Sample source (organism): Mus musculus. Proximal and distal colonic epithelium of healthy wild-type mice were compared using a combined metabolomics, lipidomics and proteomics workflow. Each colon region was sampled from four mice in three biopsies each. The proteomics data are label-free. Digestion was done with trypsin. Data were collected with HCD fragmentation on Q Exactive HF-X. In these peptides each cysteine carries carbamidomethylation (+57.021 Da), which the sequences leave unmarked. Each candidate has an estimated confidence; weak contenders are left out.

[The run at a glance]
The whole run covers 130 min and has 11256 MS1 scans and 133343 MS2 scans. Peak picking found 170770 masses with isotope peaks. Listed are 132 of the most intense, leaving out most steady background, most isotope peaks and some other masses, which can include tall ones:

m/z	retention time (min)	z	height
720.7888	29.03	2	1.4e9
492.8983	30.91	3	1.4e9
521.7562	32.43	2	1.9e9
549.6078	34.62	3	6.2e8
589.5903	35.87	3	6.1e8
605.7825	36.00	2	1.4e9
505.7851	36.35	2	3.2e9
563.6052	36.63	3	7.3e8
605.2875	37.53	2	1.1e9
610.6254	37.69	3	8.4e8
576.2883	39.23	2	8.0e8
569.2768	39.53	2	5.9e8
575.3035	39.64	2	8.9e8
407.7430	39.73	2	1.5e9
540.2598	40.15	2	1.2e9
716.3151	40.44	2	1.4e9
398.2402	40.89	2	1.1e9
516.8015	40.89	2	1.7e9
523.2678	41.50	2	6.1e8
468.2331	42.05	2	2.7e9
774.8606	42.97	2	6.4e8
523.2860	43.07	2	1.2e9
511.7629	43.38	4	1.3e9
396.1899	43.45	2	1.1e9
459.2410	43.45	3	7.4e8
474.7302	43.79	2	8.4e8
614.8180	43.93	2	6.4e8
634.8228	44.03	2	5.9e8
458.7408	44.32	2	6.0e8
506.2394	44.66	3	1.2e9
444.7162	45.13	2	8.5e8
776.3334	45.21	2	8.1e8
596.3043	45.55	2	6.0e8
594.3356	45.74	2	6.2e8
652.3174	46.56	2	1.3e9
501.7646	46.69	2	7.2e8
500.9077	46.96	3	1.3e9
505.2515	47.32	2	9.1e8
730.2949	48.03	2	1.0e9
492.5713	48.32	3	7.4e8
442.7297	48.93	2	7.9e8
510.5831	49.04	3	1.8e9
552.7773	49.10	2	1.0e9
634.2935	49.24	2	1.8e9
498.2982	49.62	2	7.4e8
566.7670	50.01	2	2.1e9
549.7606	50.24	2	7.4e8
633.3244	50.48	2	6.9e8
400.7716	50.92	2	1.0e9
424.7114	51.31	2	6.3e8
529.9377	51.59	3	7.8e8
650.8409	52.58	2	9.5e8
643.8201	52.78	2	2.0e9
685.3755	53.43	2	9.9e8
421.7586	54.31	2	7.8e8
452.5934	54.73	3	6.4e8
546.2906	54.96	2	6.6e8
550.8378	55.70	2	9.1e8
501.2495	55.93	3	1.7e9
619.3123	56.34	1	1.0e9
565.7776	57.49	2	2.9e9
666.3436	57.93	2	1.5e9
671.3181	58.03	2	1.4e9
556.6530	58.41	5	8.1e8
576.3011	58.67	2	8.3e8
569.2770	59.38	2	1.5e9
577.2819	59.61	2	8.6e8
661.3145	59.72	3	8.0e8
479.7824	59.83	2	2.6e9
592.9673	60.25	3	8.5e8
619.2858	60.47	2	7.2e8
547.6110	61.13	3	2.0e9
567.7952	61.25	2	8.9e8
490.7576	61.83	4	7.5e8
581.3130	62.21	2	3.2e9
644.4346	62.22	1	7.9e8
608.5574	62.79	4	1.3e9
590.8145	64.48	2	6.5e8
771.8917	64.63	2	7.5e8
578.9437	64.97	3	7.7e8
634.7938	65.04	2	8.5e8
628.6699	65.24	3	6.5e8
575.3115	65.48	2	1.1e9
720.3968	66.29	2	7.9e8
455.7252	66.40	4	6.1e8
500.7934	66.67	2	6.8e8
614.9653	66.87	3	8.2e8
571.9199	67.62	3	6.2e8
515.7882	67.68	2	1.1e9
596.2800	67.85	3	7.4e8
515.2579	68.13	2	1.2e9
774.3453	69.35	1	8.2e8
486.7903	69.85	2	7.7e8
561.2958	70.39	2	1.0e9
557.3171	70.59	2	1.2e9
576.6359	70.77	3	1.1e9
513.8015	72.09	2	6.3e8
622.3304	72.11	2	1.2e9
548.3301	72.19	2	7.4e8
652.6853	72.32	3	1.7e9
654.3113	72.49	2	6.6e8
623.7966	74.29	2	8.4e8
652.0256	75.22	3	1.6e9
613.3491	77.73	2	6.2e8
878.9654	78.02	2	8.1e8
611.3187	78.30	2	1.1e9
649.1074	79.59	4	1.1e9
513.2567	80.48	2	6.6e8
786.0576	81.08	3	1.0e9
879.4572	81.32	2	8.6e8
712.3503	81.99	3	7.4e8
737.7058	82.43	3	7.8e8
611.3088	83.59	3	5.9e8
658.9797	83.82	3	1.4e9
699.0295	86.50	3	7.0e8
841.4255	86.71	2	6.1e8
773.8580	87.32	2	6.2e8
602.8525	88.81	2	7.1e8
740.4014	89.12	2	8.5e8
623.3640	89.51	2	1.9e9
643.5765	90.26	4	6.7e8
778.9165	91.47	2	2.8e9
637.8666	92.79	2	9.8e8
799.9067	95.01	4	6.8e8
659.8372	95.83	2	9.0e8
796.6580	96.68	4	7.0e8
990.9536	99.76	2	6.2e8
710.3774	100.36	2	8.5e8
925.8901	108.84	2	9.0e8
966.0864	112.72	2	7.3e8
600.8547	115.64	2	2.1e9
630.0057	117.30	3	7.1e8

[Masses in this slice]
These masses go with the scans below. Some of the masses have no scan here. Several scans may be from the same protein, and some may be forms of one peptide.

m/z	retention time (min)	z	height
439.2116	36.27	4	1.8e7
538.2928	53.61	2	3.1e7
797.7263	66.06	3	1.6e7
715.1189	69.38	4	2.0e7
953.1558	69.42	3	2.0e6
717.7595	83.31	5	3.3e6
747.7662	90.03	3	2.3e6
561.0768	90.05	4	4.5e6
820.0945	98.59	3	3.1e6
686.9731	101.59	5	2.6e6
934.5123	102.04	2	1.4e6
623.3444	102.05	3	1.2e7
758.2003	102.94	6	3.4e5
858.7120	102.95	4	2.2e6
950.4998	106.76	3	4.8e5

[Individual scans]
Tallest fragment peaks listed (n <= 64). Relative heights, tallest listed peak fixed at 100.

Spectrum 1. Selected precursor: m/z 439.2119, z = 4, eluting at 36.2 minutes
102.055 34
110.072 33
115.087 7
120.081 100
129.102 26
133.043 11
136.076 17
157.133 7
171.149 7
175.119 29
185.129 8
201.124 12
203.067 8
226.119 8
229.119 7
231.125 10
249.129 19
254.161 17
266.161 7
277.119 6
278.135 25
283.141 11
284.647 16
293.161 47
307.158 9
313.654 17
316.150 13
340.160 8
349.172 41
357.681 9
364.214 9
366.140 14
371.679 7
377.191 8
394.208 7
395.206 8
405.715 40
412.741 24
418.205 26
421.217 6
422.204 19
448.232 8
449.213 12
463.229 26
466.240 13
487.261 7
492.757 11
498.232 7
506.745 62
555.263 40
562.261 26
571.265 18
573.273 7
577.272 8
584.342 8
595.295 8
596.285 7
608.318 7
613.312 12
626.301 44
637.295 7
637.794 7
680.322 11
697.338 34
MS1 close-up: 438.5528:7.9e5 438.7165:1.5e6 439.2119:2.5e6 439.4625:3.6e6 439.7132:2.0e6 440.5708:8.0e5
Assignments: 102.06 immonium E, 110.07 immonium H, 120.08 immonium F, 157.13 internal-LA-CO, 175.12 y_1, 185.13 internal-LA, 201.12 internal-DL-CO, 203.07 internal-SD, 229.12 internal-DL, 266.16 b_2, 277.12 internal-FE, 278.14 y_4 2+, 307.16 b_5 2+, 313.65 y_5 2+, 316.15 internal-SDL, 349.17 y_6 2+, 371.68 b_6 2+, 377.19 b_3-H2O, 395.21 b_3, 405.72 y_7 2+, 418.21 y_3, 448.23 b_4-H2O, 449.21 b_4-NH3, 463.23 y_8 2+, 466.24 b_4, 498.23 y_9-NH3 2+, 506.75 y_9 2+, 555.26 y_4, 562.26 y_10-H2O 2+, 571.27 y_10 2+, 595.30 b_5-H2O, 596.29 b_5-NH3, 613.31 b_5, 626.30 y_5, 680.32 y_12 2+, 697.34 y_6
Possible peptides:
* KHEAFESDLAAHQDR (high)

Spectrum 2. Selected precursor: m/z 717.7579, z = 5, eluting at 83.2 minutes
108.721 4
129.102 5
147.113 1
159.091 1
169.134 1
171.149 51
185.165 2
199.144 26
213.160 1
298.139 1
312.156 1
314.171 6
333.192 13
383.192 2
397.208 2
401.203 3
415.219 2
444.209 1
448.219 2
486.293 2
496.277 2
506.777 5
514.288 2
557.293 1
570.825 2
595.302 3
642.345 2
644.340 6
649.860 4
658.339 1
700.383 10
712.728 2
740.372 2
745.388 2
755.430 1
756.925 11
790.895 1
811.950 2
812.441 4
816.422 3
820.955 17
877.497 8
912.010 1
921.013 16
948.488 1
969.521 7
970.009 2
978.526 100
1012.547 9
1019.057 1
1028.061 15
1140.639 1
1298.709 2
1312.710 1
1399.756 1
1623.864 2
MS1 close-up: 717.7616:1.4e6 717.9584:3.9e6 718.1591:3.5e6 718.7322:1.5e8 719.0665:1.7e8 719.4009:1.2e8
Assignments: 159.09 immonium W, 185.17 a_2, 213.16 b_2, 740.37 y_12 2+, 790.90 y_13 2+, 948.49 y_16 2+
Possible peptides:
* IVQTYHVNMAGTNPYTTITPQEIN(deam)GKWDHVR (low)

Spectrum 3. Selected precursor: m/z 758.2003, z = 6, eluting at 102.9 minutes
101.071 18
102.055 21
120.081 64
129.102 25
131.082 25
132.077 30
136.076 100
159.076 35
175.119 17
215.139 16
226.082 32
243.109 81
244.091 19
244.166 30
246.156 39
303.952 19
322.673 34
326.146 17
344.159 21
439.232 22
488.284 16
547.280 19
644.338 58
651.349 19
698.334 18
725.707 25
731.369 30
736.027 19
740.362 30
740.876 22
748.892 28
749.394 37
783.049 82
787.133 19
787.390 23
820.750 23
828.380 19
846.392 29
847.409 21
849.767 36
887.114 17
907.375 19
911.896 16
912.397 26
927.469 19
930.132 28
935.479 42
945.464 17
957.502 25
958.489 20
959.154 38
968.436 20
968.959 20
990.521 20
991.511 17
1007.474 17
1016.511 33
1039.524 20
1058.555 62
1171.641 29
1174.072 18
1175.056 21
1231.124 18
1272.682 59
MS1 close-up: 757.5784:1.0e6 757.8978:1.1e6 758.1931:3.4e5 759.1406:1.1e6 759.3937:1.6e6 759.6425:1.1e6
Assignments: 101.07 immonium Q, 102.06 immonium E, 120.08 immonium F, 136.08 immonium Y, 175.12 y_1, 246.16 y_2, 322.67 y_6 2+, 344.16 y_3-NH3, 547.28 y_5, 644.34 y_6, 731.37 y_7, 783.05 b_21 3+, 820.75 b_22 3+, 828.38 y_8-H2O, 846.39 y_8, 887.11 b_24 3+, 930.13 b_25 3+, 1007.47 y_17 2+, 1174.07 b_21 2+
Possible peptides:
* KHEAFESDLAAHQDRVEQIAAIAQELNELDYYDSPSVN(deam)AR (fairly high)

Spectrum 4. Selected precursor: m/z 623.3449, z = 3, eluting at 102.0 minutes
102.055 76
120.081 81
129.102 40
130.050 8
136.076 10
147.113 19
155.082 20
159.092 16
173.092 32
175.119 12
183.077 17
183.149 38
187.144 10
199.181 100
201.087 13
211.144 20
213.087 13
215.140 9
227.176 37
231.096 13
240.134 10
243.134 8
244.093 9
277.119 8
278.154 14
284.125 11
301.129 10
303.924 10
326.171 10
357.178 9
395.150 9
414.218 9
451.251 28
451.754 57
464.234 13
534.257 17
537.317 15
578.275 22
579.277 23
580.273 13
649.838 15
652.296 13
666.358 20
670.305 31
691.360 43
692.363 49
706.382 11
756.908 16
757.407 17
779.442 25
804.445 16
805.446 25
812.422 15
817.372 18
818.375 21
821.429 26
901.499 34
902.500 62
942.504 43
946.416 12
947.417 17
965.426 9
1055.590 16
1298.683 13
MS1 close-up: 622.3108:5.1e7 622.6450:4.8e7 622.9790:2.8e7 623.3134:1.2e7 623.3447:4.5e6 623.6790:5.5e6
Assignments: 102.06 immonium E, 136.08 immonium Y, 175.12 y_1, 199.18 a_2, 227.18 b_2, 357.18 internal-IDQ, 537.32 y_4, 649.84 y_10 2+, 666.36 y_5, 706.38 y_11 2+, 756.91 y_12 2+, 757.41 y_12 2+ isotope, 779.44 y_6, 812.42 y_13-H2O 2+, 821.43 y_13 2+, 942.50 y_7, 1055.59 y_8, 1298.68 y_10
Possible peptides:
* LLETIDQLYLEYAKR (high)
Likely co-fragmented peptide: EATEKEFEPLLNWMK/3 at m/z 622.31, with 147.11 y_1, 201.09 b_2, 278.15 y_2, 464.23 y_3, 578.28 y_4, 691.36 y_5, 804.45 y_6, 901.50 y_7

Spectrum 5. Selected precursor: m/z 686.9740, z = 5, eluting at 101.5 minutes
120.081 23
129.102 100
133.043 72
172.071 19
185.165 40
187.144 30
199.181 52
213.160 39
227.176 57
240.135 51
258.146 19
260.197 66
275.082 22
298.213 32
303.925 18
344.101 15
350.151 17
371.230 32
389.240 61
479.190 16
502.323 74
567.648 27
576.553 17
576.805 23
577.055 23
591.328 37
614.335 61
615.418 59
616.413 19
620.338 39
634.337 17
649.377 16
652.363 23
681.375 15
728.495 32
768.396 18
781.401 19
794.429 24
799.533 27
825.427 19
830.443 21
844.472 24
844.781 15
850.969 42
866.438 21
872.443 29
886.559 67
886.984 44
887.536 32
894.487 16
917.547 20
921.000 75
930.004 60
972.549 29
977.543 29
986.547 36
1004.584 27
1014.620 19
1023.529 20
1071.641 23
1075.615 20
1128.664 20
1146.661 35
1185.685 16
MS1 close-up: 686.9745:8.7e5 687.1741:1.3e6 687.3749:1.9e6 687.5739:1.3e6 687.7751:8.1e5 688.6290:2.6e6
Assignments: 120.08 immonium F, 133.04 immonium C(cam), 172.07 internal-NG, 185.17 a_2, 213.16 b_2, 240.14 internal-EK-H2O, 258.15 internal-EK, 260.20 y_2, 275.08 internal-CN, 371.23 y_3-H2O, 389.24 y_3, 502.32 y_4, 567.65 b_16 3+, 591.33 b_17 3+, 620.34 b_18 3+, 728.50 y_6, 768.40 b_22 3+, 794.43 b_15 2+, 799.53 y_7, 825.43 b_25 3+, 830.44 y_17 2+, 850.97 b_16 2+, 886.56 y_8, 921.00 b_18-H2O 2+, 930.00 b_18 2+, 972.55 b_9, 977.54 b_19-H2O 2+, 986.55 b_19 2+, 1014.62 y_10, 1071.64 y_11, 1128.66 y_12, 1185.69 y_13
Possible peptides:
* IVVHMAHALKPGEFGLASICNGGGGASALLIEKL (high)
Likely co-fragmented peptide: ILAASGALSLVVMK/2 at m/z 686.92, with 227.18 b_2, 298.21 b_3, 917.55 y_9, 1004.58 y_10, 1075.62 y_11, 1146.66 y_12

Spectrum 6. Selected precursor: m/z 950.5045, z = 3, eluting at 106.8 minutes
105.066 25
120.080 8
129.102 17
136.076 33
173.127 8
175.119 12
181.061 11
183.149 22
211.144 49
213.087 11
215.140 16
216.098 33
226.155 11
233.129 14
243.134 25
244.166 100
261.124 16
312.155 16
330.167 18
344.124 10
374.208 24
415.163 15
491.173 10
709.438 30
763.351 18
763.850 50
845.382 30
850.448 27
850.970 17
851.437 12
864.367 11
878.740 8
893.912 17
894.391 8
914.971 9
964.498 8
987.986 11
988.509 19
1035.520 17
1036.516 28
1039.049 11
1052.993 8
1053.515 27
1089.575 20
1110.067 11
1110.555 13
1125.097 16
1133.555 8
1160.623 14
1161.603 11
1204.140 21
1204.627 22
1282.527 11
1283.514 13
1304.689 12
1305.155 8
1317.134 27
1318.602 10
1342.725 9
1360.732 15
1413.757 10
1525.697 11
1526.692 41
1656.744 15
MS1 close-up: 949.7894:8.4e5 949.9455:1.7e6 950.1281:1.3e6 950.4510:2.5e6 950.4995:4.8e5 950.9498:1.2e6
Assignments: 120.08 immonium F, 129.10 y_1-H2O, 215.14 a_2, 243.13 b_2, 312.16 b_3-H2O, 330.17 b_3, 914.97 y_16 2+, 988.51 y_17 2+, 1036.52 y_9, 1039.05 y_18 2+, 1089.58 y_19 2+, 1125.10 y_20 2+, 1160.62 y_21 2+, 1204.14 y_22 2+, 1342.73 y_12-H2O, 1360.73 y_12
Possible peptides:
* LESLSAATTFEPLEPVKDTDIQGFLK (fairly high)

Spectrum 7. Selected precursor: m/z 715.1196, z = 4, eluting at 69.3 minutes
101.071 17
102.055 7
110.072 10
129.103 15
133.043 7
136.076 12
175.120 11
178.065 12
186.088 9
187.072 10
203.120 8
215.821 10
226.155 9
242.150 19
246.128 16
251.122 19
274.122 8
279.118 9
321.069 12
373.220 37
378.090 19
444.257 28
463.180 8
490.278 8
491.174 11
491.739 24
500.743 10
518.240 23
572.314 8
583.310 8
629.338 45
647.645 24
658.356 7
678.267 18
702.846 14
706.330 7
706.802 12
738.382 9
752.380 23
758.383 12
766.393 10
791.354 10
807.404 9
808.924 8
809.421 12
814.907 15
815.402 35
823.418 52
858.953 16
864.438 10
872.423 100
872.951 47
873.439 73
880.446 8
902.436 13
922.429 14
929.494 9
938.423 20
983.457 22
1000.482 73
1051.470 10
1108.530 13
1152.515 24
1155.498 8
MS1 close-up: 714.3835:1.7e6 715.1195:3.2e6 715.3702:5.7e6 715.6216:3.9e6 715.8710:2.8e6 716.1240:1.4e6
Assignments: 101.07 a_2, 102.06 immonium E, 136.08 immonium Y, 175.12 y_1, 186.09 internal-QG, 187.07 internal-GE, 226.16 internal-PK, 242.15 b_3, 373.22 y_3, 444.26 y_4, 491.74 y_10-H2O 2+, 500.74 y_10 2+, 572.31 y_5, 583.31 internal-PKEEV, 629.34 y_6, 758.38 y_7, 766.39 b_14 2+, 814.91 b_15-NH3 2+, 815.40 y_8, 823.42 b_15 2+, 864.44 b_16-NH3 2+, 872.42 y_9, 872.95 b_16 2+, 929.49 b_17 2+, 983.46 y_10-NH3, 1000.48 y_10
Possible peptides:
* AGIPKEEVKEVYMGNVIQGGEGQAPTR (high)
Likely co-fragmented peptide: FMTEDTTDAPFR/2 at m/z 715.82, with 279.12 b_2, 490.28 y_4, 807.40 y_7, 922.43 y_8, 1051.47 y_9, 1152.52 y_10

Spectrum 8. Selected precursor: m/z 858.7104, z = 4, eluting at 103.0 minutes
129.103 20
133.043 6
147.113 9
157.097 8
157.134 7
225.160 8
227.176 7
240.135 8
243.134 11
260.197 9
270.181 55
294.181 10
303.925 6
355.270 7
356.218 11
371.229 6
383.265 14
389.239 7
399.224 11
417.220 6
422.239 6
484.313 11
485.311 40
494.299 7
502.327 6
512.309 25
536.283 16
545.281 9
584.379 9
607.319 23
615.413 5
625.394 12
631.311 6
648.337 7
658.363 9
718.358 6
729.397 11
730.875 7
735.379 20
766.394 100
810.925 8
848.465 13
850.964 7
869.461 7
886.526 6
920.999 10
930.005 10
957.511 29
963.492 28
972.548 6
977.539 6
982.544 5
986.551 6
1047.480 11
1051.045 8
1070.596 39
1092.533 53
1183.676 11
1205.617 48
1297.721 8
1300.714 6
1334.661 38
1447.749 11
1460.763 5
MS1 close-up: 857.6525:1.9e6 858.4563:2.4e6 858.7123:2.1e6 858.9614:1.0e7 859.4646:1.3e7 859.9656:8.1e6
Against scan 5, the neutral mass is about 0.98 Da heavier. The peaks in common include that scan's b_9, b_16 2+, b_18 2+, b_19 2+, y_2, y_3 and y_4.
Assignments: 133.04 immonium C(cam), 260.20 y_2, 371.23 y_3-H2O, 389.24 y_3, 484.31 y_4-H2O, 502.33 y_4, 615.41 y_5, 730.88 y_15 2+, 850.96 b_16 2+, 921.00 b_18-H2O 2+, 930.01 b_18 2+, 972.55 b_9, 977.54 b_19-H2O 2+, 986.55 b_19 2+, 1300.71 y_14, 1460.76 y_15
Possible peptides:
* IVVHMAHALKPGEFGLASICN(deam)GGGGASALLIEKL (medium)

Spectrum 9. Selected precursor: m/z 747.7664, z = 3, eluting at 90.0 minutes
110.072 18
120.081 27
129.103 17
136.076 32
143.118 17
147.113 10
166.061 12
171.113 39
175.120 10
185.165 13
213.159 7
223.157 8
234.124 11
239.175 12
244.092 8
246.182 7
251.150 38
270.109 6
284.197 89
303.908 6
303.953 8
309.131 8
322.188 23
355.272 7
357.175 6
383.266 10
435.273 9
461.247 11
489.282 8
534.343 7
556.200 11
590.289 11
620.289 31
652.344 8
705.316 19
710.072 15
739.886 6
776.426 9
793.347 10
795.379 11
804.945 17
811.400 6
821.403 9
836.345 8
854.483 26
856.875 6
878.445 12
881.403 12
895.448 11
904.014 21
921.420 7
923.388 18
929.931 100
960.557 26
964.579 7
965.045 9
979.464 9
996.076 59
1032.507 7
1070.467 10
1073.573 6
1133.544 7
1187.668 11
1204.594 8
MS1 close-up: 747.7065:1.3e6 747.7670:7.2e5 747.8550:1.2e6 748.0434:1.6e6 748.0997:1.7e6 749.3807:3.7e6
Assignments: 110.07 immonium H, 175.12 y_1, 223.16 a_2, 251.15 b_2, 284.20 internal-ALV, 322.19 b_3, 383.27 internal-ALVV, 435.27 b_4, 534.34 b_5, 710.07 y_20 3+, 776.43 y_14 2+, 804.95 y_15 2+, 854.48 y_16 2+, 904.01 y_17 2+, 960.56 y_18 2+, 996.08 y_19 2+
Possible peptides:
* LHALVVGPGLGRDDLLLNNVR (fairly high)

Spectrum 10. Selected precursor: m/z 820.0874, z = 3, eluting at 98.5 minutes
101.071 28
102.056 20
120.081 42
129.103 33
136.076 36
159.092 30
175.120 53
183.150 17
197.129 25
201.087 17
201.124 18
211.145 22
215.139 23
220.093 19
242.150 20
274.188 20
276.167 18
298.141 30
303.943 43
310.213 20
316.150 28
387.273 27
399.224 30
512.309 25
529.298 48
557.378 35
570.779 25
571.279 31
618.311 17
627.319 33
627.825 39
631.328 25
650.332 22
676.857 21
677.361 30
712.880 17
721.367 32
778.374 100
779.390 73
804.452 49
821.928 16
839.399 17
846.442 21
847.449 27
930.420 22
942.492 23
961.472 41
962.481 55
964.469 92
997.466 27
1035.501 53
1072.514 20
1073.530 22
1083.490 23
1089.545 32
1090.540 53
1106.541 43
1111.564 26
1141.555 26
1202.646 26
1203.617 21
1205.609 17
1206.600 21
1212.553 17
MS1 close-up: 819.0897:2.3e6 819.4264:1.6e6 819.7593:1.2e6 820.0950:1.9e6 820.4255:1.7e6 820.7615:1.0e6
Assignments: 101.07 a_2, 102.06 immonium E, 159.09 immonium W, 175.12 y_1, 242.15 internal-VAA, 276.17 y_2, 570.78 b_12 2+, 571.28 b_12 2+ isotope, 618.31 b_13-H2O 2+, 627.32 b_13 2+, 627.83 b_13 2+ isotope, 650.33 y_5, 676.86 b_14 2+, 677.36 b_14 2+ isotope, 721.37 y_6, 930.42 b_10, 964.47 y_8, 1035.50 y_9, 1106.54 y_10, 1205.61 y_11
Possible peptides:
* AGPEKTN(deam)GSSPLLVAAWGACTLTR (medium)

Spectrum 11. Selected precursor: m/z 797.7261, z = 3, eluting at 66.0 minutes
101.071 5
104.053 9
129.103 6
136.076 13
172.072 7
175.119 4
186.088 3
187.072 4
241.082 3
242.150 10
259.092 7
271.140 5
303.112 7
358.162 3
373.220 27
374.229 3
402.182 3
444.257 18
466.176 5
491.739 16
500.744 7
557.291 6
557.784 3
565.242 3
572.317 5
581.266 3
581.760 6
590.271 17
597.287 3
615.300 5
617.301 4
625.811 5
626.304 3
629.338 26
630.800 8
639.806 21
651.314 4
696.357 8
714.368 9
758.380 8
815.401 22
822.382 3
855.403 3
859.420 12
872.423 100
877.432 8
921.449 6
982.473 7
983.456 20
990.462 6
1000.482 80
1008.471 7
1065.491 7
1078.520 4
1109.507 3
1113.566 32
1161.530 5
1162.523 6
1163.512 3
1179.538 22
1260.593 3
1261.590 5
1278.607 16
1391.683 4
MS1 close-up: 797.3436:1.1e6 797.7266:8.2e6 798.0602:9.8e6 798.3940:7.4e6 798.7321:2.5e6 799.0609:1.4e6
Relative to scan 7, this peptide measures about 466.29 Da lighter. Recurring here: scan 7's y_4, y_5, y_6, y_7, y_8, y_9, y_10 and y_10 2+. Moved by the same mass, divided by the ion's charge: scan 7's b_15 2+ to 590.27 (b_10 2+ here), b_16 2+ to 639.81 (b_11 2+ here).
Assignments: 101.07 immonium Q, 104.05 immonium M, 136.08 immonium Y, 172.07 internal-GN, 175.12 y_1, 186.09 internal-QG, 187.07 internal-GE, 241.08 b_2-H2O, 242.15 internal-IQ, 259.09 b_2, 271.14 internal-GNV, 303.11 internal-MGN, 358.16 b_3, 373.22 y_3, 402.18 internal-MGNV, 444.26 y_4, 466.18 internal-YMGN, 491.74 y_10-H2O 2+, 500.74 y_10 2+, 557.29 y_11 2+, 572.32 y_5, 581.27 b_10-H2O 2+, 581.76 b_10-NH3 2+, 590.27 b_10 2+, 597.29 b_5-H2O, 615.30 b_5, 629.34 y_6, 630.80 b_11-H2O 2+, 639.81 b_11 2+, 714.37 b_6, 758.38 y_7, 815.40 y_8, 855.40 y_9-NH3, 859.42 b_7-H2O, 872.42 y_9, 877.43 b_7, 982.47 y_10-H2O, 983.46 y_10-NH3, 990.46 b_8-H2O, 1000.48 y_10, 1008.47 b_8, 1065.49 b_9, 1113.57 y_11, 1161.53 b_10-H2O, 1179.54 b_10, 1260.59 b_11-H2O, 1278.61 b_11, 1391.68 b_12
Possible peptides:
* EEVKEVYMGNVIQGGEGQAPTR (high)

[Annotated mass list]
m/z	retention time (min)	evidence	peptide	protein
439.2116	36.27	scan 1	KHEAFESDLAAHQDR	Actn1 (or a close relative)
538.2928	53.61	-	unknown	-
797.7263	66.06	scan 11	EEVKEVYMGNVIQGGEGQAPTR	Acat1
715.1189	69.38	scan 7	AGIPKEEVKEVYMGNVIQGGEGQAPTR	Acat1
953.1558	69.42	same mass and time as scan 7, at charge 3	AGIPKEEVKEVYMGNVIQGGEGQAPTR	Acat1
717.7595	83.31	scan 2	IVQTYHVNMAGTNPYTTITPQEIN(deam)GKWDHVR (uncertain)	Actn1, if the peptide is right
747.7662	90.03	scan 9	LHALVVGPGLGRDDLLLNNVR	Naxd
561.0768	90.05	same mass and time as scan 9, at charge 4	LHALVVGPGLGRDDLLLNNVR	Naxd
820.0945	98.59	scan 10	AGPEKTN(deam)GSSPLLVAAWGACTLTR (uncertain)	Naxd, if the peptide is right
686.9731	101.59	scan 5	IVVHMAHALKPGEFGLASICNGGGGASALLIEKL	Acat1
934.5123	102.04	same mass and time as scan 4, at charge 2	LLETIDQLYLEYAKR	Actn1
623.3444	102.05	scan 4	LLETIDQLYLEYAKR	Actn1
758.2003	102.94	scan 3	KHEAFESDLAAHQDRVEQIAAIAQELNELDYYDSPSVN(deam)AR	Actn1
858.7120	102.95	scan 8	IVVHMAHALKPGEFGLASICN(deam)GGGGASALLIEKL (uncertain)	Acat1, if the peptide is right
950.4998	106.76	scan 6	LESLSAATTFEPLEPVKDTDIQGFLK	Nup93

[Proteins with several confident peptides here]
- Scans 1, 3 and 4: 3 peptides of Alpha-actinin-1 (Actn1, Q7TPR4). These scans cover residues 436-475 and 503-517 of its 892 residues. 1 of the peptides could also come from a close relative. Scan 2 may belong here too.
- Scans 5, 7 and 11: 3 peptides of Acetyl-CoA acetyltransferase, mitochondrial (Acat1, Q8QZT1). These scans cover residues 76-102 and 391-424 of its 424 residues. Scan 8 may belong here too.